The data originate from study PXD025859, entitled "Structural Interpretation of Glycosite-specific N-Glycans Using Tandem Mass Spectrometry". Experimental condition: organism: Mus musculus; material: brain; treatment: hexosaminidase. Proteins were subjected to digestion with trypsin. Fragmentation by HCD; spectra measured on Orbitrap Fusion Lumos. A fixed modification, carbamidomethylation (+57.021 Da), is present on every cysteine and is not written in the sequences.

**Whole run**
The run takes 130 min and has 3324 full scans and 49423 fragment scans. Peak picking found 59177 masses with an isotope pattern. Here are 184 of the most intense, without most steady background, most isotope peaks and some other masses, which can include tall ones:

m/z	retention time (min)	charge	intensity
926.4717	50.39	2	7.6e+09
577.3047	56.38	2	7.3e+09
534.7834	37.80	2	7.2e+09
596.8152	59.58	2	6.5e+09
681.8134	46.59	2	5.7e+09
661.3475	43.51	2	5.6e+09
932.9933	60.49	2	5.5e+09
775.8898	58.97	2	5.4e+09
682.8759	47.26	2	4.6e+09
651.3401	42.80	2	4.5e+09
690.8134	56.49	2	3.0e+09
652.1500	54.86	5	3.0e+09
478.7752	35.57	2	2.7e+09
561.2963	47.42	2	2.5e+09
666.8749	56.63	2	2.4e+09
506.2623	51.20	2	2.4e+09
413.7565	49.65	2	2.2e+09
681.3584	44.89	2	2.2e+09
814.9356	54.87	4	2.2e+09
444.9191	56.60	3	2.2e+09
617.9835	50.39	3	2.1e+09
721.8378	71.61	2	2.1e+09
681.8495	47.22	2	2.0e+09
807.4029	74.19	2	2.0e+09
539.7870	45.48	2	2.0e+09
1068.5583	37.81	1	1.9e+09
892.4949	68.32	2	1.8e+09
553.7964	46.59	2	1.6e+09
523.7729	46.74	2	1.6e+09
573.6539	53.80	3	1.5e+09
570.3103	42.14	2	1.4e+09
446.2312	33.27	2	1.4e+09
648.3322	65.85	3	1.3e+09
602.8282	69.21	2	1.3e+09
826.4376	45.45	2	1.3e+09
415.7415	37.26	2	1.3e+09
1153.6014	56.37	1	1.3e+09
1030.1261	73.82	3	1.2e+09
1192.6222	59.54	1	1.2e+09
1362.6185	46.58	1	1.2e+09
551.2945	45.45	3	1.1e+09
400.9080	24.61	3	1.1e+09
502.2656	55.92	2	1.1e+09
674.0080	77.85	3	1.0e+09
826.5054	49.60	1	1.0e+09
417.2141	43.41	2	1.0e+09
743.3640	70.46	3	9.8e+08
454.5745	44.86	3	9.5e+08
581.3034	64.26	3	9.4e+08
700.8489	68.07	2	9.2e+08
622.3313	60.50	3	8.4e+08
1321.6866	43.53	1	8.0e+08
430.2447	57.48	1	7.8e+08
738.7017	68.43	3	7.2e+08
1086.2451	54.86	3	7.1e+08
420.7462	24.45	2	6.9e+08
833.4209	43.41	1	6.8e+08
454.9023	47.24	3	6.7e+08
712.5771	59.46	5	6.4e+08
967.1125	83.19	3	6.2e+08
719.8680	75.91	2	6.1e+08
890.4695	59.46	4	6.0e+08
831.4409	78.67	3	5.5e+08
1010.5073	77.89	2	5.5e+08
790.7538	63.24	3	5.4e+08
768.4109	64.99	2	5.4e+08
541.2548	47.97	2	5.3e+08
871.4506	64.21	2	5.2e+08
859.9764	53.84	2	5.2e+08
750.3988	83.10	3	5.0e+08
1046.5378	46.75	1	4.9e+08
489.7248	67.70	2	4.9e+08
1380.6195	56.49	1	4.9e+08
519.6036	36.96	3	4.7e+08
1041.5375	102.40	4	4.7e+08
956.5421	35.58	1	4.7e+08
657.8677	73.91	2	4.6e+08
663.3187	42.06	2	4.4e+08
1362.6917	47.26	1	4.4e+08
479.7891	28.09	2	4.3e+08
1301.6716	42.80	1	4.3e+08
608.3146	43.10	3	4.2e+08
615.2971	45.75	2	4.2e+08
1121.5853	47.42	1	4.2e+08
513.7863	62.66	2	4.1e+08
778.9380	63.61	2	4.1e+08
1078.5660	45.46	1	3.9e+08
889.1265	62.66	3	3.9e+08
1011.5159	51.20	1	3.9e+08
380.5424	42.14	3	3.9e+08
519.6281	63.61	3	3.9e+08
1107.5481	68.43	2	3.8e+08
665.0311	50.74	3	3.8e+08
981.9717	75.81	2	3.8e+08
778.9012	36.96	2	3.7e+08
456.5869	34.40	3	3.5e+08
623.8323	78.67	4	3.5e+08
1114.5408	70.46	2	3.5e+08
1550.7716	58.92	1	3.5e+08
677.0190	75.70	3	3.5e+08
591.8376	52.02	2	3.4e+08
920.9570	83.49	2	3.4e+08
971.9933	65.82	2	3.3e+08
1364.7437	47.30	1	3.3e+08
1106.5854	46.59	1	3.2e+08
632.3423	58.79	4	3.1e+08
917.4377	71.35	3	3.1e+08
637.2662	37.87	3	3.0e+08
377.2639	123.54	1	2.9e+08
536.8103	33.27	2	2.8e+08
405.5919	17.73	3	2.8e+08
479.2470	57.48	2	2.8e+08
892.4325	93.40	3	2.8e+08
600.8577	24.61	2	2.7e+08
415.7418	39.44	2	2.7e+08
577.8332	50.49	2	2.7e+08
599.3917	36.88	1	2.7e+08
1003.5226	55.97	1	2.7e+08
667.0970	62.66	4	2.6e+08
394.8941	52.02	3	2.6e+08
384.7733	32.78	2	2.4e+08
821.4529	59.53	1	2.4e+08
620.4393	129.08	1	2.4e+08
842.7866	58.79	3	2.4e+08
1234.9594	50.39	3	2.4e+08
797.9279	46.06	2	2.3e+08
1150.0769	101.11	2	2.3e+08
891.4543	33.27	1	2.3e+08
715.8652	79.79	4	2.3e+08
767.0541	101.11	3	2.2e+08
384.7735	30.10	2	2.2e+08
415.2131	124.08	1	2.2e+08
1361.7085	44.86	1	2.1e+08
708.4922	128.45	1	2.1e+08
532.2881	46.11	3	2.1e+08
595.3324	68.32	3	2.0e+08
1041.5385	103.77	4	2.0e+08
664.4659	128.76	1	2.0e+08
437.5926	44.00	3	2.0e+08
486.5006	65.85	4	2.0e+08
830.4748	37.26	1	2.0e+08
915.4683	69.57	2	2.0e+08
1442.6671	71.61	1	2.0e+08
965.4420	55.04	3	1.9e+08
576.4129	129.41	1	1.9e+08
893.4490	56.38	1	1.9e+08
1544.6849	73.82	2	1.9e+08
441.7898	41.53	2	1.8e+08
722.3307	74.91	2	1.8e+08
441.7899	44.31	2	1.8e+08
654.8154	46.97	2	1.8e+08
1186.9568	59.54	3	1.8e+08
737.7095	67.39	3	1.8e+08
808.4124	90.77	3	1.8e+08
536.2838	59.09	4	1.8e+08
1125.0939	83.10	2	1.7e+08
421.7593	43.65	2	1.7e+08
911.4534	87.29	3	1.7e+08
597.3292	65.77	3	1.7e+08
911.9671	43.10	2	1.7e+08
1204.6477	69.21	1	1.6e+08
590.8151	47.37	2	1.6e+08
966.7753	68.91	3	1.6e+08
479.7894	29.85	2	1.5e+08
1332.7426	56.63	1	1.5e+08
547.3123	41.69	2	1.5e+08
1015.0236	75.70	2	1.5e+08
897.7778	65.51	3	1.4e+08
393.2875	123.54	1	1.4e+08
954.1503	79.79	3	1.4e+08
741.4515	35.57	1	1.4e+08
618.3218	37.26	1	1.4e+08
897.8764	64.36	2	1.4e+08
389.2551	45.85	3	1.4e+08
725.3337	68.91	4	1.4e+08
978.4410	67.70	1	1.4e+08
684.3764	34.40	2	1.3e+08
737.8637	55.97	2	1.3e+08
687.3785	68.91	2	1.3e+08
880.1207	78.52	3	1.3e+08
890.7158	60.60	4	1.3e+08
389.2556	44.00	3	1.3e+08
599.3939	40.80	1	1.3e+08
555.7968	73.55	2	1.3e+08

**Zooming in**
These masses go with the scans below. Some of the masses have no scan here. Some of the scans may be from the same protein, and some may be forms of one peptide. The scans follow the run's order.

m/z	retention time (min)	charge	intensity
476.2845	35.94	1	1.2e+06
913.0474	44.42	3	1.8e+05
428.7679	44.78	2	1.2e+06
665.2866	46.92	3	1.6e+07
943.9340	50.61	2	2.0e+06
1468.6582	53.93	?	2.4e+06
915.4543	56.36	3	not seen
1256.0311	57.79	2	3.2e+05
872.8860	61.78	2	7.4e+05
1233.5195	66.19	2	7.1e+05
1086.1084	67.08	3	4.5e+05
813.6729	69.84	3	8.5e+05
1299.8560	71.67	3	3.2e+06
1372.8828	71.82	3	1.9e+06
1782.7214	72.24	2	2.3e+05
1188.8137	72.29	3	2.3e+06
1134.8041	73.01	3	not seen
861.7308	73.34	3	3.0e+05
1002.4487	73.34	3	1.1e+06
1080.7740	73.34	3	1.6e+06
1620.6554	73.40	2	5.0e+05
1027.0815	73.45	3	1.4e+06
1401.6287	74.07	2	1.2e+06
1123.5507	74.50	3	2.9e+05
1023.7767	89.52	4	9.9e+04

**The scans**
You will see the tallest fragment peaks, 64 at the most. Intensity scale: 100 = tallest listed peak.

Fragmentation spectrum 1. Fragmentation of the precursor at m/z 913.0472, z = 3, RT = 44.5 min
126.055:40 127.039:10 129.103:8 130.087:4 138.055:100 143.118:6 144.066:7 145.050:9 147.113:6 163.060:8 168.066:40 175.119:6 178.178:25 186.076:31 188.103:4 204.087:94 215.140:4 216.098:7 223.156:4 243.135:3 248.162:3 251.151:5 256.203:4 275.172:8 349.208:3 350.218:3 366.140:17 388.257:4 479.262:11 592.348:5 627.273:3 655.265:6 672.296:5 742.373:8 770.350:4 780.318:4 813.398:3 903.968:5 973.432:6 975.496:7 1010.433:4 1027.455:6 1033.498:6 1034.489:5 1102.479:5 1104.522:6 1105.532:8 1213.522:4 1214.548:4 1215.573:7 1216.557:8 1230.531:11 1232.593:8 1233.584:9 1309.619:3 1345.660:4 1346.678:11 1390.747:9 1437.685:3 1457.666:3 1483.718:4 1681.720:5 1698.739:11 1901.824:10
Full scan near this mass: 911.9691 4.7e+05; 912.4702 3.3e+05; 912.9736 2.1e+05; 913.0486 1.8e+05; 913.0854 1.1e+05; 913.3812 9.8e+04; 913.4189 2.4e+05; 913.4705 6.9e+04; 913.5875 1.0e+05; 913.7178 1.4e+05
Ions assigned: 147.113 [y1 +K] | 248.162 [y2 +T] | 349.208 [y3 +T] | 770.350 [y6 +CFN] | 1027.455 [y8 +QE] | 216.098 [b2 +NT] | 672.296 [b6] | 129.103 [y1-H2O] | 130.087 [y1-NH3] | 1010.433 [y8-NH3] | 655.265 [b6-NH3] | 188.103 [a2] | 138.055 [oxonium HexNAc fragment] | 144.066 [oxonium HexNAc fragment] | 168.066 [oxonium HexNAc-2H2O] | 186.076 [oxonium HexNAc-H2O] | 204.087 [oxonium HexNAc] | 366.140 [oxonium HexHexNAc] | 1698.739 [Y0] | 1901.824 [Y1]
Call: NTNDNIQECFNTTK with an N-glycan of about 1038 Da, composition not settled 90%
From: Zinc transporter ZIP6 (Slc39a6, Q8C145)

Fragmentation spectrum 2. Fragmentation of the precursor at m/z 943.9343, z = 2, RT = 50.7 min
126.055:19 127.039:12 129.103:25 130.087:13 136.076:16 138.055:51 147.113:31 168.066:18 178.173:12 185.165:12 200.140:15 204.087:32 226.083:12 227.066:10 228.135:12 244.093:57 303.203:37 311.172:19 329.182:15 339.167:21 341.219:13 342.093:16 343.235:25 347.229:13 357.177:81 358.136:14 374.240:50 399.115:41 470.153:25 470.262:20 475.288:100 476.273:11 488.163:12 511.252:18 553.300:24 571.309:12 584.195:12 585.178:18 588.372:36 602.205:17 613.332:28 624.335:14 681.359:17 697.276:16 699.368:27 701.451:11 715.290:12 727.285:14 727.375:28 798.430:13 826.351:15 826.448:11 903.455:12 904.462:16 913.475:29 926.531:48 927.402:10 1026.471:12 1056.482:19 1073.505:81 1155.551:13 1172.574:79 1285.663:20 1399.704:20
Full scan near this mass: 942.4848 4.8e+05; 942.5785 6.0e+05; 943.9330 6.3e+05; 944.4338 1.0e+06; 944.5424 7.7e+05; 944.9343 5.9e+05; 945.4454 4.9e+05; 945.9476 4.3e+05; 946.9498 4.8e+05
Ions assigned: 147.113 [y1 +K] | 347.229 [y3 +SL] | 476.273 [y4 +E] | 613.332 [y5 +H] | 727.375 [y6 +N] | 826.448 [y7 +V] | 913.475 [y8 +S] | 1073.505 [y9 +C] | 1172.574 [y10 +V] | 1285.663 [y11 +I] | 1399.704 [y12 +N] | 488.163 [b5] | 602.205 [b6 +N] | 715.290 [b7 +I] | 129.103 [y1-H2O] | 130.087 [y1-NH3] | 1056.482 [y9-NH3] | 1155.551 [y10-NH3] | 227.066 [b2-H2O] | 342.093 [b3-H2O] | 399.115 [b4-H2O] | 470.153 [b5-H2O] | 584.195 [b6-H2O] | 585.178 [b6-NH3] | 697.276 [b7-H2O] | 244.093 [DGA internal] | 358.136 [DGAN internal]
Call: EDDGANIVCSVNHESLK 99%
From: Cell adhesion molecule 3 (Cadm3, Q99N28)

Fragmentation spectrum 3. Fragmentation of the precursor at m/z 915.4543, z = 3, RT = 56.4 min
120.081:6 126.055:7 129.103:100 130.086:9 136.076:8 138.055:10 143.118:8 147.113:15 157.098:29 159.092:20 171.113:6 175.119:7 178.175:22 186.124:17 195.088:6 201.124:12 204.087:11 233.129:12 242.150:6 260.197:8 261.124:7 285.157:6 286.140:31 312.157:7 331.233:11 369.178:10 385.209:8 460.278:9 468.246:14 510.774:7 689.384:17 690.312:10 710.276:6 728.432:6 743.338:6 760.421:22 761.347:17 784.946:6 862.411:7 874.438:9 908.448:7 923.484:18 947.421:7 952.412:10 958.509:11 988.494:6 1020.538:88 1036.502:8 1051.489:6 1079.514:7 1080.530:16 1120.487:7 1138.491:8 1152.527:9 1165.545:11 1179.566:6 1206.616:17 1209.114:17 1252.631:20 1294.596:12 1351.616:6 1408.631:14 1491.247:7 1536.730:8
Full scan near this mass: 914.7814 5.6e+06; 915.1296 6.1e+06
Ions assigned: 147.113 [y1 +K] | 260.197 [y2 +I] | 1080.530 [y20++] | 157.098 [b2 +GV] | 286.140 [b3 +E] | 385.209 [b4 +V] | 908.448 [b9] | 1036.502 [b10 +Q] | 1165.545 [b11 +E] | 1294.596 [b12 +E] | 1351.616 [b13 +G] | 1408.631 [b14 +G] | 1536.730 [b15 +K] | 130.086 [y1-NH3] | 468.246 [b5-H2O] | 129.103 [a2] | 159.092 [immonium W]
Call: GVEVTVGHEQEEGGKWPHAGTAEVIK 90%
From: Glutamine amidotransferase class 1 domain containing 3 (GATD3, F6Q0E0, Bos taurus)

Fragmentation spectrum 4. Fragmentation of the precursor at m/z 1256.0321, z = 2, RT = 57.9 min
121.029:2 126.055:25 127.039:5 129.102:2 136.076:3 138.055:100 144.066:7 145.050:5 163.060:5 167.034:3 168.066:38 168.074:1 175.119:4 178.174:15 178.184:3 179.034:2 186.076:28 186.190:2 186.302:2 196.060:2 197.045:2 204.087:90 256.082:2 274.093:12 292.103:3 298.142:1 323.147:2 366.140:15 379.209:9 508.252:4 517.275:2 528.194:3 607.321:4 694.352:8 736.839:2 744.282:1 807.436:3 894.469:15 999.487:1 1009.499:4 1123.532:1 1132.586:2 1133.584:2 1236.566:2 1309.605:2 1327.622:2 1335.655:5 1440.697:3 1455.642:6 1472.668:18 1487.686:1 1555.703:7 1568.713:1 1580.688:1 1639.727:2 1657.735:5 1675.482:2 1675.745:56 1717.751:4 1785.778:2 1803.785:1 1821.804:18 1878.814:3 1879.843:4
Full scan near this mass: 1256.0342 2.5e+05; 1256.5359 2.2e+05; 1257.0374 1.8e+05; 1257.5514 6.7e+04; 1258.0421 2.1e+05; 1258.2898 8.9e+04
Ions assigned: 175.119 [y1 +R] | 379.209 [y3 +GF] | 508.252 [y4 +E] | 607.321 [y5 +V] | 694.352 [y6 +S] | 807.436 [y7 +L] | 894.469 [y8 +S] | 1009.499 [y9 +D] | 1123.532 [y10 +N] | 1309.605 [y12 +GE] | 138.055 [oxonium HexNAc fragment] | 144.066 [oxonium HexNAc fragment] | 168.066 [oxonium HexNAc-2H2O] | 186.076 [oxonium HexNAc-H2O] | 204.087 [oxonium HexNAc] | 366.140 [oxonium HexHexNAc] | 528.194 [oxonium Hex2HexNAc] | 736.839 [Y0++] | 1472.668 [Y0] | 1675.745 [Y1] | 1821.804 [Y1+Fuc] | 1878.814 [Y2] | 136.076 [immonium Y]
Call: YGENDSLSVEGFR carrying about 1038 Da of N-glycan of unsettled composition 90%
From: Zinc transporter ZIP6 (Slc39a6, Q8C145)

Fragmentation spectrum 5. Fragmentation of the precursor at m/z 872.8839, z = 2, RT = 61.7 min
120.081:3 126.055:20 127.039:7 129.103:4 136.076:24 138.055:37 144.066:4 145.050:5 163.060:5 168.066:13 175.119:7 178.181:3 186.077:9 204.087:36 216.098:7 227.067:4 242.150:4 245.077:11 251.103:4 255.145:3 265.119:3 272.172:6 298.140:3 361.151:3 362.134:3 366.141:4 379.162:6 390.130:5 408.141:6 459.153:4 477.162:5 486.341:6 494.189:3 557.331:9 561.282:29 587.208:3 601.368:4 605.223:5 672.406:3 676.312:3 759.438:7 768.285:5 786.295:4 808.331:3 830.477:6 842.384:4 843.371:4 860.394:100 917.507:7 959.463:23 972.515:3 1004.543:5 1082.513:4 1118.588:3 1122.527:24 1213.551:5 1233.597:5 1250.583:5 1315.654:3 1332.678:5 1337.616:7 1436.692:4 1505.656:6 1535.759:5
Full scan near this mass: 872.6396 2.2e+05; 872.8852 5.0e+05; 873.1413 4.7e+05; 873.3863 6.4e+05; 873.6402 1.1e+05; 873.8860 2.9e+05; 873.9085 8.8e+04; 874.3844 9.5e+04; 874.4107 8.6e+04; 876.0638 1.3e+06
Ions assigned: 175.119 [y1 +R] | 272.172 [y2 +P] | 561.282 [y5 +GTM] | 676.312 [y6 +D] | 860.394 [y8 +PS] | 959.463 [y9 +V] | 1122.527 [y10 +Y] | 1250.583 [y11 +Q] | 1337.616 [y12 +S] | 245.077 [b2 +ED] | 408.141 [b3 +Y] | 786.295 [b6 +SQY] | 255.145 [y2-NH3] | 842.384 [y8-H2O] | 843.371 [y8-NH3] | 227.067 [b2-H2O] | 390.130 [b3-H2O] | 477.162 [b4-H2O] | 605.223 [b5-H2O] | 768.285 [b6-H2O] | 216.098 [SQ internal] | 251.103 [YS internal] | 361.151 [YSQ-H2O internal] | 379.162 [YSQ internal] | 494.189 [DYSQ internal] | 136.076 [immonium Y]
Call: EDYSQYVPSDGTMPR 99%
From: Regulating synaptic membrane exocytosis protein 2 (Rims2, Q9EQZ7)

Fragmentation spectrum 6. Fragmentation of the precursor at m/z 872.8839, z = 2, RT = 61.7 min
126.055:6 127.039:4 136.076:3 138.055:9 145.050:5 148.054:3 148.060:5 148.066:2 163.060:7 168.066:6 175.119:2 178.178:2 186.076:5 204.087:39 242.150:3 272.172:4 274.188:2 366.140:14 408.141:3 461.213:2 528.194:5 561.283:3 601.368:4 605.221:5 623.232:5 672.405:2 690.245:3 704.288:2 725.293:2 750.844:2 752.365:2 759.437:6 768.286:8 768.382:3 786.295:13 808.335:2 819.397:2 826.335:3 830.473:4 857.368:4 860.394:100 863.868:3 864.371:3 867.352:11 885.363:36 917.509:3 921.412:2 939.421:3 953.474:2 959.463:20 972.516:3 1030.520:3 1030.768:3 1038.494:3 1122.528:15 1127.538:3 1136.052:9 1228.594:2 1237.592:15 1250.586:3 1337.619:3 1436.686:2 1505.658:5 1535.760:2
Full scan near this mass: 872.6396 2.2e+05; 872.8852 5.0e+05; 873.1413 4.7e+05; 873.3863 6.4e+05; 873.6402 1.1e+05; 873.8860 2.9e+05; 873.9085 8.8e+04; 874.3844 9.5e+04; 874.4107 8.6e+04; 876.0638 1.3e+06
The same precursor as scan 5 and at about the same time. The peaks in common include scan 5's y1, y2, y5, y8, y9, y10, y11 and y12.
Ions assigned: 175.119 [y1 +R] | 272.172 [y2 +P] | 561.283 [y5 +GTM] | 860.394 [y8 +PSD] | 959.463 [y9 +V] | 1122.528 [y10 +Y] | 1250.586 [y11 +Q] | 1337.619 [y12 +S] | 750.844 [y13++ +Y] | 408.141 [b3 +EDY] | 623.232 [b5 +SQ] | 786.295 [b6 +Y] | 885.363 [b7 +V] | 605.221 [b5-H2O] | 768.286 [b6-H2O] | 867.352 [b7-H2O] | 857.368 [a7] | 863.868 [p-H2O++] | 864.371 [p-NH3++] | 136.076 [immonium Y]
Call: EDYSQYVPSDGTMPR 99%
From: Regulating synaptic membrane exocytosis protein 2 (Rims2, Q9EQZ7)

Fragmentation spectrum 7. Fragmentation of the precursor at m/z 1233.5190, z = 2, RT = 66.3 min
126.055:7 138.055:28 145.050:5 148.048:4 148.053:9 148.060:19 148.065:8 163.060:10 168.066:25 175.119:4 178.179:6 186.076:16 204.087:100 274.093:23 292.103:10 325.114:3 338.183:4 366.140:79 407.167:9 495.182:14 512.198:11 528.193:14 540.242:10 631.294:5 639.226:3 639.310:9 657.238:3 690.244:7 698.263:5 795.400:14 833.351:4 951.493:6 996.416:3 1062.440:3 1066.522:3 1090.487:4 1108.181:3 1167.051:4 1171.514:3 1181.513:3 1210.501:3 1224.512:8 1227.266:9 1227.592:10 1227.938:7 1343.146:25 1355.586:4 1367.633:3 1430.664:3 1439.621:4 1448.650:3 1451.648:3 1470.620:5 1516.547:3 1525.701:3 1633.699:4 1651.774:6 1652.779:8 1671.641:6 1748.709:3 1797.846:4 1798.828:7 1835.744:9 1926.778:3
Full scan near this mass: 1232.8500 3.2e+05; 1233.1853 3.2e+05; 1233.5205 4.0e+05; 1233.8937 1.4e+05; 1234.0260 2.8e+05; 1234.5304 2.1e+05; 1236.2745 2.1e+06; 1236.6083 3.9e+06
Ions assigned: 175.119 [y1 +R] | 338.183 [y2 +Y] | 540.242 [y4 +SD] | 639.310 [y5 +V] | 795.400 [y7 +GV] | 951.493 [y9 +GV] | 1066.522 [y10 +D] | 1355.586 [y12 +CE] | 1470.620 [y13 +D] | 1748.709 [y15 +DY] | 1835.744 [y16 +S] | 631.294 [b6] | 833.351 [b8 +SD] | 996.416 [b9 +Y] | 1671.641 [b15] | 1926.778 [b18 +GVV] | 1224.512 [p-H2O++]
Call: ISDSEVSDYDCEDGVGVVSDYR 99%
From: Regulating synaptic membrane exocytosis protein 2 (Rims2, Q9EQZ7)

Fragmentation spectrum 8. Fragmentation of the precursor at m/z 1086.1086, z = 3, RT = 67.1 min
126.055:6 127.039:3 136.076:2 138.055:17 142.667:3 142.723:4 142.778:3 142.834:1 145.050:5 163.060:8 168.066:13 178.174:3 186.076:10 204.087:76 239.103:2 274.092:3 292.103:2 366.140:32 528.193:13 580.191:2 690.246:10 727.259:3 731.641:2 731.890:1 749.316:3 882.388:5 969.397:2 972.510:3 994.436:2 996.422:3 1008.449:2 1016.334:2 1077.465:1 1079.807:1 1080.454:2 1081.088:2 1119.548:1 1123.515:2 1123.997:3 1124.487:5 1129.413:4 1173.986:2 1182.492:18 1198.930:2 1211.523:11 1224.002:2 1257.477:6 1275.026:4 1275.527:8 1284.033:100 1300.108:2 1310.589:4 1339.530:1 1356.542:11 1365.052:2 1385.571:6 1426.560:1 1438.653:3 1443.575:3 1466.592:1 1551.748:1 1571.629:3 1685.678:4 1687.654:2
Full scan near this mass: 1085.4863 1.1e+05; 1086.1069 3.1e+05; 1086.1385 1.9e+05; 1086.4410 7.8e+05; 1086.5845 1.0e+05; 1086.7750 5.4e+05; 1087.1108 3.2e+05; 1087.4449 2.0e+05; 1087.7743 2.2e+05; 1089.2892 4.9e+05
Ions assigned: 1008.449 [y10] | 580.191 [b5] | 727.259 [b6 +F] | 1016.334 [b8 +CE] | 1129.413 [b9 +L] | 1257.477 [b10 +Q] | 1356.542 [b11 +V] | 1443.575 [b12 +S] | 1571.629 [b14 +GA] | 1685.678 [b15 +N] | 1339.530 [b11-NH3] | 1426.560 [b12-NH3] | 138.055 [oxonium HexNAc fragment] | 168.066 [oxonium HexNAc-2H2O] | 186.076 [oxonium HexNAc-H2O] | 204.087 [oxonium HexNAc] | 366.140 [oxonium HexHexNAc] | 528.193 [oxonium Hex2HexNAc] | 1182.492 [Y0++] | 1284.033 [Y1++] | 1385.571 [Y2++] | 1466.592 [Y3++] | 136.076 [immonium Y]
Call: DEGDYFCELQVSGANPM[Oxidation]SSNK carrying about 892 Da of N-glycan of unsettled composition 90%
From: Thy-1 membrane glycoprotein (Thy1, P01831)

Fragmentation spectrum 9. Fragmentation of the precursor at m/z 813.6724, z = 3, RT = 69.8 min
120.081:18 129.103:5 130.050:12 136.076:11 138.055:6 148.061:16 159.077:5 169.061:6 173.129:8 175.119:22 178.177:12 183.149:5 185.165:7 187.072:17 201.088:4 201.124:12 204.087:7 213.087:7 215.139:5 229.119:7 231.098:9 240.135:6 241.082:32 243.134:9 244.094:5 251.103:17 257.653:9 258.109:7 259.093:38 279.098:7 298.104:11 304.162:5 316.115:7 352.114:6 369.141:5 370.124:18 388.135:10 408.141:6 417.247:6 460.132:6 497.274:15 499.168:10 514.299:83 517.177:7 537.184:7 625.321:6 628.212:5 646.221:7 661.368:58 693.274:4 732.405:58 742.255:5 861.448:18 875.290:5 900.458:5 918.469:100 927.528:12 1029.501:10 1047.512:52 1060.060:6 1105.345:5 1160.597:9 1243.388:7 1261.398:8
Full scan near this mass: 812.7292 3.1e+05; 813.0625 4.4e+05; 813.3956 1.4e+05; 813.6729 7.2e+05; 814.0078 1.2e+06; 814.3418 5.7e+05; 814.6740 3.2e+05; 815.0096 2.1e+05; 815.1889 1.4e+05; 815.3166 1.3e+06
Ions assigned: 175.119 [y1 +R] | 304.162 [y2 +E] | 417.247 [y3 +L] | 514.299 [y4 +P] | 257.653 [y4++] | 661.368 [y5 +F] | 732.405 [y6 +A] | 861.448 [y7 +E] | 918.469 [y8 +G] | 1047.512 [y9 +E] | 1160.597 [y10 +L] | 259.093 [b2 +EE] | 388.135 [b3 +E] | 517.177 [b4 +E] | 646.221 [b5 +E] | 875.290 [b7 +ND] | 1105.345 [b9 +DD] | 497.274 [y4-NH3] | 900.458 [y8-H2O] | 1029.501 [y9-H2O] | 241.082 [b2-H2O] | 370.124 [b3-H2O] | 499.168 [b4-H2O] | 628.212 [b5-H2O] | 742.255 [b6-H2O] | 1261.398 [b11-H2O] | 231.098 [a2] | 159.077 [EG-CO internal] | 169.061 [EG-H2O internal] | 173.129 [SL-CO internal] | 187.072 [EG internal] | 201.088 [EA internal] | 201.124 [SL internal] | 215.139 [LE-CO internal] | 243.134 [LE internal] | 244.094 [EN internal] | 258.109 [GEA internal] | 298.104 [EGE-H2O internal] | 316.115 [EGE internal] | 460.132 [NDDD internal] | 120.081 [immonium F]
Call: EEEEENDDDSSLEGEAFPLER 99%
From: Striatin-interacting protein 1 (Strip1, Q8C079)

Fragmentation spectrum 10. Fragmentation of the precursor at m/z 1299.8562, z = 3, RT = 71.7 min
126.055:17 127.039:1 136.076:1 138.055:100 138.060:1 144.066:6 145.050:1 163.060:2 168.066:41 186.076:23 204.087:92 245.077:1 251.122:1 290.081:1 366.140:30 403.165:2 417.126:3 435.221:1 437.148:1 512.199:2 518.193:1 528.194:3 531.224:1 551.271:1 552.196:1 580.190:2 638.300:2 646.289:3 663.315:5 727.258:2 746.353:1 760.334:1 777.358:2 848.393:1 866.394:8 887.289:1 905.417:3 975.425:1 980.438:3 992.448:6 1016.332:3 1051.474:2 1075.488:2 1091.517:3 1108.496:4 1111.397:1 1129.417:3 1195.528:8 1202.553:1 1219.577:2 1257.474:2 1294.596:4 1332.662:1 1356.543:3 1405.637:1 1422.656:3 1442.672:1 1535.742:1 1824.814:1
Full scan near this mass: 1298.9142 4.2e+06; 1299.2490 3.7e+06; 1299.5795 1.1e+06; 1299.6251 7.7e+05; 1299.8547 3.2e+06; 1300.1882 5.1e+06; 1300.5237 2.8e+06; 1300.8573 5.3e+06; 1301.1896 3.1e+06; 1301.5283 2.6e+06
Ions assigned: -
Call: unidentified

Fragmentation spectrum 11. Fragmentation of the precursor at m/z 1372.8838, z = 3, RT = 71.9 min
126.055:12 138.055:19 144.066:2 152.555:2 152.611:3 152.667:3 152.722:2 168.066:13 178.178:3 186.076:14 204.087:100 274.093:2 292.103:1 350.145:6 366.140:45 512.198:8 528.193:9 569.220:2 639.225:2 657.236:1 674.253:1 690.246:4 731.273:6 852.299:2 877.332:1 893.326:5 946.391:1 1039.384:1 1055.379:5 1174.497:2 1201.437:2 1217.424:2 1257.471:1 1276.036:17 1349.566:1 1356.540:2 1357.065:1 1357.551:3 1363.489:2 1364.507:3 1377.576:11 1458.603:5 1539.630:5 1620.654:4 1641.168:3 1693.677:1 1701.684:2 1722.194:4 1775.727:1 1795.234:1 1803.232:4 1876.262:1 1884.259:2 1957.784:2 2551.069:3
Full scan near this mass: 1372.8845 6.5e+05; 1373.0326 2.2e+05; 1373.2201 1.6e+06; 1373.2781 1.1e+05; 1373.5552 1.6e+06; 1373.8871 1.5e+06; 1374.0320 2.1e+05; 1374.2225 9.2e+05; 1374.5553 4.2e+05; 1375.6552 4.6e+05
Ions assigned: -
Call: unknown

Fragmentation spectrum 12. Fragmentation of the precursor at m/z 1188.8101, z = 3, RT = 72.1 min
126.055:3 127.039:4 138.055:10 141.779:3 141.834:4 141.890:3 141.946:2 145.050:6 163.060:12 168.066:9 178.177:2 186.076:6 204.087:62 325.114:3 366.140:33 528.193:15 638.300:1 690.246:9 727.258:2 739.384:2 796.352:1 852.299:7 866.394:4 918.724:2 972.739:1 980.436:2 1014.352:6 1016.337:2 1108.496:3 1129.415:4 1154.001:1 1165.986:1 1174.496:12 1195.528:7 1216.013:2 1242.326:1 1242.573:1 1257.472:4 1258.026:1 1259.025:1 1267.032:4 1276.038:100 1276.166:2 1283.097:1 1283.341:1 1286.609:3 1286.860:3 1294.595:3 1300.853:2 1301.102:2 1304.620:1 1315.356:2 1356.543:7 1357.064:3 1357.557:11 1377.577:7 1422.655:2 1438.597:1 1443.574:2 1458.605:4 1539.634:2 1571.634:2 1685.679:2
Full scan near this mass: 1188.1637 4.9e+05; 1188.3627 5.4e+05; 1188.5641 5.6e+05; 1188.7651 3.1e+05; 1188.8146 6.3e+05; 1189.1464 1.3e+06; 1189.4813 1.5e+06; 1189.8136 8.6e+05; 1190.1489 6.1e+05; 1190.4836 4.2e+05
Ions assigned: 727.258 [b6] | 1016.337 [b8 +CE] | 1129.415 [b9 +L] | 1257.472 [b10 +Q] | 1356.543 [b11 +V] | 1443.574 [b12 +S] | 1571.634 [b14 +GA] | 1685.679 [b15 +N] | 138.055 [oxonium HexNAc fragment] | 168.066 [oxonium HexNAc-2H2O] | 186.076 [oxonium HexNAc-H2O] | 204.087 [oxonium HexNAc] | 366.140 [oxonium HexHexNAc] | 528.193 [oxonium Hex2HexNAc] | 918.724 [Y2+++] | 972.739 [Y3+++] | 1174.496 [Y0++] | 1276.038 [Y1++] | 1377.577 [Y2++] | 1458.605 [Y3++] | 1539.634 [Y4++] | 1357.557 [b11 iso1]
Call: DEGDYFCELQVSGANPMSSN[Glycan:HexNAc2Hex5]K 90%
From: Thy-1 membrane glycoprotein (Thy1, P01831)

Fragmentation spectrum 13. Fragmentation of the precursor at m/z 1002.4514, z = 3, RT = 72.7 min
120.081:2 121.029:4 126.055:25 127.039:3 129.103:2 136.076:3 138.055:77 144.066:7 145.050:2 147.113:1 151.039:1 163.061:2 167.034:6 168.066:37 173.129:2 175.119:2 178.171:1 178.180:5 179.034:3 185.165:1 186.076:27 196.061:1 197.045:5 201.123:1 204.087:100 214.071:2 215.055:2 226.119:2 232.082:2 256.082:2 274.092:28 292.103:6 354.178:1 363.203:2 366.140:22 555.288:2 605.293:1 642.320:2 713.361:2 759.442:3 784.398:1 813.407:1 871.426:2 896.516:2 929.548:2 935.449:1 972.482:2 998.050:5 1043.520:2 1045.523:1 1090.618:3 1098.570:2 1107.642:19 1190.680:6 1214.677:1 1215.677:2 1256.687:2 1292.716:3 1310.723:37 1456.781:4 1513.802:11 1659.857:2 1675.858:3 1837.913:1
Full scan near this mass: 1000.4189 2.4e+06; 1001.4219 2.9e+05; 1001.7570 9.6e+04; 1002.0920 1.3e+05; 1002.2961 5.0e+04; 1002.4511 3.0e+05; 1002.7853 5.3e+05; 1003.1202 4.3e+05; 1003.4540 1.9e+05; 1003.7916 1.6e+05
Ions assigned: 147.113 [y1 +K] | 759.442 [b7] | 129.103 [y1-H2O] | 185.165 [a2] | 138.055 [oxonium HexNAc fragment] | 144.066 [oxonium HexNAc fragment] | 168.066 [oxonium HexNAc-2H2O] | 186.076 [oxonium HexNAc-H2O] | 204.087 [oxonium HexNAc] | 274.092 [oxonium NeuAc-H2O] | 292.103 [oxonium NeuAc] | 366.140 [oxonium HexHexNAc] | 1107.642 [Y0] | 1310.723 [Y1] | 1456.781 [Y1+Fuc] | 1513.802 [Y2] | 1659.857 [Y2+Fuc] | 1675.858 [Y3] | 1837.913 [Y4] | 120.081 [immonium F]
Call: VLTLAN[Glycan:HexNAc4Hex4Fuc1NeuAc1]FTTK 90%
From: Thy-1 membrane glycoprotein (Thy1, P01831)

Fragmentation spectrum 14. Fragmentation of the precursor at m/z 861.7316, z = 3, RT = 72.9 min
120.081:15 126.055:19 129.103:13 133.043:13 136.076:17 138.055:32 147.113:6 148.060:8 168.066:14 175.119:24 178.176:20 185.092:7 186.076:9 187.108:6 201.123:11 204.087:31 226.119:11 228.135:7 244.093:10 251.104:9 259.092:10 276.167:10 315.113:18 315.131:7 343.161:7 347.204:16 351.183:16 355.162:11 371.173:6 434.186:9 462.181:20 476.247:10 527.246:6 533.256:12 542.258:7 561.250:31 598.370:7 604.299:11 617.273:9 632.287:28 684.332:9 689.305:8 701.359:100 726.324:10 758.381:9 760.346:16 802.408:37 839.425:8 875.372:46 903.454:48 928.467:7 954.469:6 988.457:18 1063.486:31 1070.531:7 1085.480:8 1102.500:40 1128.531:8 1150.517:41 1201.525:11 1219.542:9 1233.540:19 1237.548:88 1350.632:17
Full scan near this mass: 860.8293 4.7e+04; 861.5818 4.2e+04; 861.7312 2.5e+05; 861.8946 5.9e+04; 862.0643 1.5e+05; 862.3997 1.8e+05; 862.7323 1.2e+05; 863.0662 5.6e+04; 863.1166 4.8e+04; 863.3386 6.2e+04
Ions assigned: 175.119 [y1 +R] | 276.167 [y2 +T] | 347.204 [y3 +A] | 476.247 [y4 +E] | 604.299 [y5 +Q] | 701.359 [y6 +P] | 351.183 [y6++] | 802.408 [y7 +T] | 903.454 [y8 +T] | 1063.486 [y9 +C] | 1150.517 [y10 +S] | 1237.548 [y11 +S] | 1350.632 [y12 +L] | 315.113 [b3 +PGC] | 462.181 [b4 +F] | 561.250 [b5 +V] | 632.287 [b6 +A] | 689.305 [b7 +G] | 760.346 [b8 +A] | 875.372 [b9 +D] | 988.457 [b10 +I] | 1102.500 [b11 +N] | 1233.540 [b12 +M] | 684.332 [y6-NH3] | 1219.542 [y11-H2O] | 1085.480 [b11-NH3] | 434.186 [a4] | 533.256 [a5] | 201.123 [LS internal] | 226.119 [PQ internal] | 228.135 [IN internal] | 244.093 [GAD internal] | 315.131 [AGAD internal] | 343.161 [DIN internal] | 355.162 [PQE internal] | 527.246 [PQEAT internal] | 120.081 [immonium F] | 133.043 [immonium C(cam)]
Call: PGCFVAGADINMLSSCTTPQEATR 99%
From: Trifunctional enzyme subunit alpha, mitochondrial (Hadha, Q8BMS1)

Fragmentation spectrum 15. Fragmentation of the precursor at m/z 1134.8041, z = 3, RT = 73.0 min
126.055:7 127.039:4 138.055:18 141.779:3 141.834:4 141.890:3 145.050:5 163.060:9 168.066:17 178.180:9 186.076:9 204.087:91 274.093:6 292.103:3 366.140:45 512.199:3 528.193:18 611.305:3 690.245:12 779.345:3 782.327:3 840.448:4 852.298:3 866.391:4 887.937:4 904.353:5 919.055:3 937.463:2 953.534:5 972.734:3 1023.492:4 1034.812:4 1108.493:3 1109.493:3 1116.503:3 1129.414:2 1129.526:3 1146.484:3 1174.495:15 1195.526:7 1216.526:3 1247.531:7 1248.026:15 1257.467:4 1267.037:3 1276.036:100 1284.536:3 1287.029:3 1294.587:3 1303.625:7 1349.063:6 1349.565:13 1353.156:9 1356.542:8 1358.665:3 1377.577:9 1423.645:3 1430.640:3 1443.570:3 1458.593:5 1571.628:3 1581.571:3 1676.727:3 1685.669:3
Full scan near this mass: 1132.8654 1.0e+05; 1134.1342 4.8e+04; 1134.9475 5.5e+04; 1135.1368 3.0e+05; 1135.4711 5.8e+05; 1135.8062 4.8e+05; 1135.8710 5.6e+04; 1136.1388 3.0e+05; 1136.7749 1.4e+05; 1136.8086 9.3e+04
Ions assigned: -
Call: not identified

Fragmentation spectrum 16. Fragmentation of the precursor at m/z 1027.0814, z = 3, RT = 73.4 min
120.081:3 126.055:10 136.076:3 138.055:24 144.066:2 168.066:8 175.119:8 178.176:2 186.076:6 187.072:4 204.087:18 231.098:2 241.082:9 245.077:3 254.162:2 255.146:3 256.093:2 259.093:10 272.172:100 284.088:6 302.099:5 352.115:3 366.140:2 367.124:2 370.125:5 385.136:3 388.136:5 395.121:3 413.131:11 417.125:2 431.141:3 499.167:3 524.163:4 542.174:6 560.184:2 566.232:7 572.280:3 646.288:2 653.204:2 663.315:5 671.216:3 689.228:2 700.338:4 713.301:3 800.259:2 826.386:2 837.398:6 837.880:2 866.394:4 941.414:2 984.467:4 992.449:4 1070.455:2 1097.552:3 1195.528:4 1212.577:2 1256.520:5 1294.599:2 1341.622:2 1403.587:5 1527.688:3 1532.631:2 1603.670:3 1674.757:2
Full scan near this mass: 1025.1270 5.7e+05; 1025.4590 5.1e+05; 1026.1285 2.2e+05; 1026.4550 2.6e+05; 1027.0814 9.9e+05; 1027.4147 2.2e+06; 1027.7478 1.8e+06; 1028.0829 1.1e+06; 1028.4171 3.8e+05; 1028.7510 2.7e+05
Ions assigned: -
Call: no peptide assigned

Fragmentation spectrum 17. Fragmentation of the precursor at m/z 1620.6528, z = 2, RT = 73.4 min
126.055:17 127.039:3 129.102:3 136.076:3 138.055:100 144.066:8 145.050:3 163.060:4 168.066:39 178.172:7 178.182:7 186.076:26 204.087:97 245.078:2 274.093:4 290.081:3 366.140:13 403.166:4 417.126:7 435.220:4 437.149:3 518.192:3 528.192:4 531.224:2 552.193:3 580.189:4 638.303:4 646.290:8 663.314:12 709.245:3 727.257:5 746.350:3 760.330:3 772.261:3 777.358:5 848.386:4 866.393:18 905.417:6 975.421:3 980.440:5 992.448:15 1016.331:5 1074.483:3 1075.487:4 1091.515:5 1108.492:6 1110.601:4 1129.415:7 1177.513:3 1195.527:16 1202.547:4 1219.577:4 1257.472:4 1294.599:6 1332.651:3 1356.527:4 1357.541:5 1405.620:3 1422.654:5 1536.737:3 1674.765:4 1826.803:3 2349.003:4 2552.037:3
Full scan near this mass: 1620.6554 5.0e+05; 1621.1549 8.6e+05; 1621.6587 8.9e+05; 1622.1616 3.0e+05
Ions assigned: 435.220 [y4] | 663.314 [y6 +PM] | 777.358 [y7 +N] | 848.386 [y8 +A] | 905.417 [y9 +G] | 992.448 [y10 +S] | 129.102 [y1-H2O] | 646.290 [y6-NH3] | 760.330 [y7-NH3] | 975.421 [y10-NH3] | 138.055 [oxonium HexNAc fragment] | 144.066 [oxonium HexNAc fragment] | 168.066 [oxonium HexNAc-2H2O] | 186.076 [oxonium HexNAc-H2O] | 204.087 [oxonium HexNAc] | 274.093 [oxonium NeuAc-H2O] | 366.140 [oxonium HexHexNAc] | 528.192 [oxonium Hex2HexNAc] | 1091.515 [Y0] | 1294.599 [Y1] | 403.166 [PMSS internal]
Call: VSGANPMSSNK, glycosylated (about 2148 Da of glycan, composition uncertain), taking the precursor as the M+1 isotope peak 90%
From: Thy-1 membrane glycoprotein (Thy1, P01831)

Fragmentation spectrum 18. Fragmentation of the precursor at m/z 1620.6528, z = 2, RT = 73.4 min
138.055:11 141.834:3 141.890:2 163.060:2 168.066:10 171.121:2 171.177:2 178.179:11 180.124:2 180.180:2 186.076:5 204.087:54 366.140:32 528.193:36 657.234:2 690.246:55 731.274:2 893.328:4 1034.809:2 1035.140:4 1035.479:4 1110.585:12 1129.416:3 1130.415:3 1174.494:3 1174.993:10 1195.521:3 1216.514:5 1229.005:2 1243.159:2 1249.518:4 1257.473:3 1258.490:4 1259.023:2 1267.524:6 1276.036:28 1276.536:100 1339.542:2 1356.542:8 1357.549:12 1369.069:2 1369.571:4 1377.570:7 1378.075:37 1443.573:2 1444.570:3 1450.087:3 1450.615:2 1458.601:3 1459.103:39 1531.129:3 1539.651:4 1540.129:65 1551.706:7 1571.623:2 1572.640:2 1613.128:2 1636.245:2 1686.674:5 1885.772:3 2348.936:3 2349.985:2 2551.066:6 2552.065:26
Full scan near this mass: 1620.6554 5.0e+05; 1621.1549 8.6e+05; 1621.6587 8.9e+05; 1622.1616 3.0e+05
Ions assigned: 1129.416 [b9] | 1257.473 [b10 +Q] | 1356.542 [b11 +V] | 1443.573 [b12 +S] | 1571.623 [b14 +GA] | 138.055 [oxonium HexNAc fragment] | 168.066 [oxonium HexNAc-2H2O] | 186.076 [oxonium HexNAc-H2O] | 204.087 [oxonium HexNAc] | 366.140 [oxonium HexHexNAc] | 528.193 [oxonium Hex2HexNAc] | 1174.494 [Y0++] | 1276.036 [Y1++] | 1377.570 [Y2++] | 1458.601 [Y3++] | 2551.066 [Y1] | 1130.415 [b9 iso1] | 1357.549 [b11 iso1] | 1444.570 [b12 iso1] | 1572.640 [b14 iso1]
Call: DEGDYFCELQVSGANPMSSN[Glycan:HexNAc2Hex3]K 90%
From: Thy-1 membrane glycoprotein (Thy1, P01831)

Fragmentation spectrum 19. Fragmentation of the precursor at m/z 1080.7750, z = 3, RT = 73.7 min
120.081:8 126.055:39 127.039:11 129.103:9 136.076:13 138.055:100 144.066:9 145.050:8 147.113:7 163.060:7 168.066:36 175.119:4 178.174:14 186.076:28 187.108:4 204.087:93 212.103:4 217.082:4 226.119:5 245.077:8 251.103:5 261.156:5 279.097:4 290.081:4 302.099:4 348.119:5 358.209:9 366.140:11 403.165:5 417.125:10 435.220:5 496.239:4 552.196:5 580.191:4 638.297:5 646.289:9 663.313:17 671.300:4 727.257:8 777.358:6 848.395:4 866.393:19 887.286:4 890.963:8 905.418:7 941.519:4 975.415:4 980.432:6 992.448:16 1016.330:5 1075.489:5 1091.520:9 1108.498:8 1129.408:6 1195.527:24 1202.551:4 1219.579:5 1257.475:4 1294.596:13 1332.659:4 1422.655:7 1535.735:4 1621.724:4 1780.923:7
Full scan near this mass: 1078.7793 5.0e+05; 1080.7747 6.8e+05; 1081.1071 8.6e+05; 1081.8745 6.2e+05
Ions assigned: 147.113 [y1 +K] | 261.156 [y2 +N] | 435.220 [y4 +SS] | 663.313 [y6 +PM] | 777.358 [y7 +N] | 848.395 [y8 +A] | 905.418 [y9 +G] | 992.448 [y10 +S] | 187.108 [b2 +VS] | 129.103 [y1-H2O] | 646.289 [y6-NH3] | 975.415 [y10-NH3] | 226.119 [b3-H2O] | 138.055 [oxonium HexNAc fragment] | 144.066 [oxonium HexNAc fragment] | 168.066 [oxonium HexNAc-2H2O] | 186.076 [oxonium HexNAc-H2O] | 204.087 [oxonium HexNAc] | 366.140 [oxonium HexHexNAc] | 1091.520 [Y0] | 1294.596 [Y1] | 212.103 [NP internal] | 403.165 [PMSS internal]
Call: VSGANPMSSNK, glycosylated (about 2148 Da of glycan, composition uncertain), taking the precursor as the M+1 isotope peak 90%
From: Thy-1 membrane glycoprotein (Thy1, P01831)

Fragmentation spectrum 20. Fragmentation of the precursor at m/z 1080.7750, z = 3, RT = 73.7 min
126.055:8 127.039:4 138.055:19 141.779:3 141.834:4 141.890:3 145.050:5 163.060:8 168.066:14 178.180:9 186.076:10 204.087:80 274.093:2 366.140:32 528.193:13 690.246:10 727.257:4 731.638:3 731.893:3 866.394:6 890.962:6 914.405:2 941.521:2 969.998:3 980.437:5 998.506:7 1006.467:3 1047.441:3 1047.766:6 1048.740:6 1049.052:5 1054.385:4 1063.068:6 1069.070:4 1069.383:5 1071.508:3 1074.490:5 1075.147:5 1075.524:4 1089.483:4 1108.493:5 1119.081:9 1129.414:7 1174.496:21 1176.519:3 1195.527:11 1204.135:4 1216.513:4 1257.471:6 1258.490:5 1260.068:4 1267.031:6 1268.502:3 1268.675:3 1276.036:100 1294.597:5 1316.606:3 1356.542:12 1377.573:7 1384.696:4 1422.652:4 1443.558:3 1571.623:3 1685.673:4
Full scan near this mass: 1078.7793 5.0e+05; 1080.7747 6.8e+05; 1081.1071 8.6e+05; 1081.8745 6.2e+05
Ions assigned: 727.257 [b6] | 1129.414 [b9 +CEL] | 1257.471 [b10 +Q] | 1356.542 [b11 +V] | 1571.623 [b14 +SGA] | 1685.673 [b15 +N] | 1074.490 [y11-NH3] | 138.055 [oxonium HexNAc fragment] | 168.066 [oxonium HexNAc-2H2O] | 186.076 [oxonium HexNAc-H2O] | 204.087 [oxonium HexNAc] | 366.140 [oxonium HexHexNAc] | 528.193 [oxonium Hex2HexNAc] | 1174.496 [Y0++] | 1276.036 [Y1++] | 1377.573 [Y2++]
Call: DEGDYFCELQVSGANPMSSN[Glycan:HexNAc2Hex3]K 90%
From: Thy-1 membrane glycoprotein (Thy1, P01831)

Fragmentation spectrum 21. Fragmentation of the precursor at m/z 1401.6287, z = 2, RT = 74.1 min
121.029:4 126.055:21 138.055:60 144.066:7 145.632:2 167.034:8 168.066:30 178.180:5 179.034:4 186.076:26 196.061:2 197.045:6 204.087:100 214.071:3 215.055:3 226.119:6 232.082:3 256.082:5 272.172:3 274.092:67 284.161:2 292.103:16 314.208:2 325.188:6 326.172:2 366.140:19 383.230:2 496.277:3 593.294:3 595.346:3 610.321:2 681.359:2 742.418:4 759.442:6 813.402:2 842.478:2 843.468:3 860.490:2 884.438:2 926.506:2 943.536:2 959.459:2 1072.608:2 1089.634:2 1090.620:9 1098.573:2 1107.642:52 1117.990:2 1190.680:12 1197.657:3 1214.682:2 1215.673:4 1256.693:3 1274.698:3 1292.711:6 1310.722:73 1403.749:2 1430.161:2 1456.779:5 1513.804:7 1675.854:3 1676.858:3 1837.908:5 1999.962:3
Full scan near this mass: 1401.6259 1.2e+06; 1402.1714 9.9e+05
Ions assigned: 496.277 [y4] | 610.321 [y5 +N] | 681.359 [y6 +A] | 314.208 [b3 +VLT] | 759.442 [b7] | 860.490 [b8 +T] | 593.294 [y5-NH3] | 595.346 [b6-NH3] | 742.418 [b7-NH3] | 842.478 [b8-H2O] | 843.468 [b8-NH3] | 943.536 [b9-H2O] | 138.055 [oxonium HexNAc fragment] | 144.066 [oxonium HexNAc fragment] | 168.066 [oxonium HexNAc-2H2O] | 186.076 [oxonium HexNAc-H2O] | 204.087 [oxonium HexNAc] | 274.092 [oxonium NeuAc-H2O] | 292.103 [oxonium NeuAc] | 366.140 [oxonium HexHexNAc] | 1107.642 [Y0] | 1310.722 [Y1] | 1456.779 [Y1+Fuc] | 1513.804 [Y2] | 1675.854 [Y3] | 1837.908 [Y4] | 1999.962 [Y5] | 1676.858 [Y3 iso1]
Call: VLTLAN[Glycan:HexNAc3Hex4Fuc1NeuAc1]FTTK 90%
From: Thy-1 membrane glycoprotein (Thy1, P01831)

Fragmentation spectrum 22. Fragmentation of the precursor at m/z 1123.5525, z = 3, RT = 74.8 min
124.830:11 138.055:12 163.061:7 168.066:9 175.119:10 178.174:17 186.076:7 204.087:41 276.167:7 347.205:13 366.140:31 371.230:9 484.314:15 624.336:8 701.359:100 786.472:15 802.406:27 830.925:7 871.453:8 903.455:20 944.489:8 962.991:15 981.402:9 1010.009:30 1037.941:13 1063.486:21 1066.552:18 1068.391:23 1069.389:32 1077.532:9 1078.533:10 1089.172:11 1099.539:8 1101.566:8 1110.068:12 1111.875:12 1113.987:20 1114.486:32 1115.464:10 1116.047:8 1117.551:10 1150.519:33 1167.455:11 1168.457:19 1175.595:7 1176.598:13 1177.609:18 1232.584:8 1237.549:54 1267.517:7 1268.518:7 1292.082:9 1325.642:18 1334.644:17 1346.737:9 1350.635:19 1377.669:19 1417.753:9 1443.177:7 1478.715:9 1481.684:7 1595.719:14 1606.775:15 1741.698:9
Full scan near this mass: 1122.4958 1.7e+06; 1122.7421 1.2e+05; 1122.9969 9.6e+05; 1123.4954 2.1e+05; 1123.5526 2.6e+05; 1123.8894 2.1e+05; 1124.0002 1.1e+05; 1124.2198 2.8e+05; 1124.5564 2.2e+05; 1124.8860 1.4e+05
Relative to scan 14, this peptide measures about 785.46 Da heavier. Shared peaks include scan 14's y3, y6, y7, y8, y9, y10, y11 and y12. Moved by the same mass: scan 14's b6 to 1417.753 (b14 here).
Ions assigned: 175.119 [y1 +R] | 276.167 [y2 +T] | 347.205 [y3 +A] | 701.359 [y6 +PQE] | 802.406 [y7 +T] | 903.455 [y8 +T] | 1063.486 [y9 +C] | 1150.519 [y10 +S] | 1237.549 [y11 +S] | 1350.635 [y12 +L] | 1481.684 [y13 +M] | 1595.719 [y14 +N] | 1292.082 [y24++] | 1443.177 [y27++ +SSK] | 371.230 [b4] | 484.314 [b5 +I] | 786.472 [b8 +SSK] | 1417.753 [b14] | 830.925 [b17++ +GAD] | 944.489 [b19++ +IN] | 1010.009 [b20++ +M] | 1066.552 [b21++ +L] | 1110.068 [b22++ +S] | 1334.644 [b26++] | 1325.642 [b26-H2O++] | 1117.551 [p-H2O+++]
Call: SAVLISSKPGCFVAGADINMLSSCTTPQEATR 99%
From: Trifunctional enzyme subunit alpha, mitochondrial (Hadha, Q8BMS1)

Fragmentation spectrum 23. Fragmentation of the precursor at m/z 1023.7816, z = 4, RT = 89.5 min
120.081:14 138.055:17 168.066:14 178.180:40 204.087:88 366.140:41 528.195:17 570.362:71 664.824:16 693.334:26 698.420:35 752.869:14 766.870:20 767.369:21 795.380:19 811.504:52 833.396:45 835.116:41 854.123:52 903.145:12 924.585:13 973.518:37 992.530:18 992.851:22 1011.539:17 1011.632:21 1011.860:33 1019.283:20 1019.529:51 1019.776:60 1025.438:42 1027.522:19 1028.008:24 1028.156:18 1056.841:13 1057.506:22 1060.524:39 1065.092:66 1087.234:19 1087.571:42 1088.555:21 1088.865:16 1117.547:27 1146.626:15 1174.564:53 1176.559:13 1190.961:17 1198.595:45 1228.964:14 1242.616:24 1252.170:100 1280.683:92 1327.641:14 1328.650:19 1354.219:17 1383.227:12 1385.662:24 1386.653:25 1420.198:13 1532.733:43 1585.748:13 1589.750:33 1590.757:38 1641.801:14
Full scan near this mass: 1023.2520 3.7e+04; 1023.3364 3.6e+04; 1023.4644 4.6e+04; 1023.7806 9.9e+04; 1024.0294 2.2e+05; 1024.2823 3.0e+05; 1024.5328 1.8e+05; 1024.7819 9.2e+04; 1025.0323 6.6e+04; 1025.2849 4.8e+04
Ions assigned: 570.362 [y5] | 698.420 [y6 +Q] | 811.504 [y7 +L] | 924.585 [y8 +L] | 1011.632 [y9 +S] | 1065.092 [y20++] | 1146.626 [y21++ +Y] | 1252.170 [y24++ +PGG] | 835.116 [y24+++] | 1280.683 [y25++ +G] | 854.123 [y25+++] | 1354.219 [y26++ +F] | 903.145 [y26+++] | 973.518 [y29+++ +PGG] | 992.530 [y30+++ +G] | 1087.234 [y34+++] | 833.396 [b10] | 1060.524 [b13 +GGL] | 1117.547 [b14 +G] | 1174.564 [b15 +G] | 1328.650 [b17 +PG] | 1385.662 [b18 +G] | 1532.733 [b19 +F] | 1589.750 [b20 +G] | 1420.198 [b33++] | 1019.283 [p-H2O++++] | 1019.529 [p-NH3++++] | 120.081 [immonium F] | 1019.776 [p-NH3++++ iso1] | 1087.571 [y34+++ iso1] | 1386.653 [b18 iso1] | 1590.757 [b20 iso1]
Call: FGGFGGPGGVGGLGGPGGFGPGGYPGGIHEVSVNQSLLQPLNVK 90%

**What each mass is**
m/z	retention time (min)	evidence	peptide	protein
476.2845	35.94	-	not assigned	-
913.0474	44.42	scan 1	NTNDNIQECFNTTK plus an N-glycan near 1038 Da; its composition is open	Slc39a6
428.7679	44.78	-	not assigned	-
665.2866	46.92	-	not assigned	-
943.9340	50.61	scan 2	EDDGANIVCSVNHESLK	Cadm3
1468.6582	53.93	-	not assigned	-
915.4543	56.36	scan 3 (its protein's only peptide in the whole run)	GVEVTVGHEQEEGGKWPHAGTAEVIK	GATD3 (rests on one peptide)
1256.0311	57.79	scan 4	YGENDSLSVEGFR, glycosylated (about 1038 Da of glycan, composition uncertain)	Slc39a6
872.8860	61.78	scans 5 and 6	EDYSQYVPSDGTMPR	Rims2
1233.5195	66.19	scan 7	ISDSEVSDYDCEDGVGVVSDYR	Rims2
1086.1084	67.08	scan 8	DEGDYFCELQVSGANPM[Oxidation]SSNK with an N-glycan of about 892 Da, composition not settled	Thy1
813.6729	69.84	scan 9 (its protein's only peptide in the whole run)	EEEEENDDDSSLEGEAFPLER	Strip1 (rests on one peptide)
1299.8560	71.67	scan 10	not assigned	-
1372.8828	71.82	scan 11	not assigned	-
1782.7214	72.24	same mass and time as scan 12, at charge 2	DEGDYFCELQVSGANPMSSN[Glycan:HexNAc2Hex5]K	Thy1
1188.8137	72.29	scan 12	DEGDYFCELQVSGANPMSSN[Glycan:HexNAc2Hex5]K	Thy1
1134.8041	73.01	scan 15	not assigned	-
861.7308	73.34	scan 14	PGCFVAGADINMLSSCTTPQEATR	Hadha
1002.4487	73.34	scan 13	VLTLAN[Glycan:HexNAc4Hex4Fuc1NeuAc1]FTTK	Thy1
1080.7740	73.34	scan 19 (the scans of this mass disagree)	VSGANPMSSNK with an N-glycan of about 2148 Da, composition not settled, taking the precursor as the M+1 isotope peak	Thy1
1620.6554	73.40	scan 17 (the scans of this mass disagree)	VSGANPMSSNK plus an N-glycan near 2148 Da; its composition is open, taking the precursor as the M+1 isotope peak	Thy1
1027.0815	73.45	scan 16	not assigned	-
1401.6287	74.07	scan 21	VLTLAN[Glycan:HexNAc3Hex4Fuc1NeuAc1]FTTK	Thy1
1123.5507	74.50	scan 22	SAVLISSKPGCFVAGADINMLSSCTTPQEATR	Hadha
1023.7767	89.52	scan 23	FGGFGGPGGVGGLGGPGGFGPGGYPGGIHEVSVNQSLLQPLNVK	-

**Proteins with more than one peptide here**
- Scans 1 and 4: 2 peptides of Zinc transporter ZIP6 (Slc39a6, Q8C145). These scans cover residues 65-77 and 265-278 of its 765 residues.
- Scans 5, 6 and 7: 2 peptides of Regulating synaptic membrane exocytosis protein 2 (Rims2, Q9EQZ7). These scans cover residues 294-308 and 976-997 of its 1530 residues.
- Scans 8, 12, 13, 17, 18, 19, 20 and 21: 3 peptides of Thy-1 membrane glycoprotein (Thy1, P01831). These scans cover residues 89-119 of its 162 residues.
- Scans 14 and 22: 2 peptides of Trifunctional enzyme subunit alpha, mitochondrial (Hadha, Q8BMS1). These scans cover residues 87-118 of its 763 residues.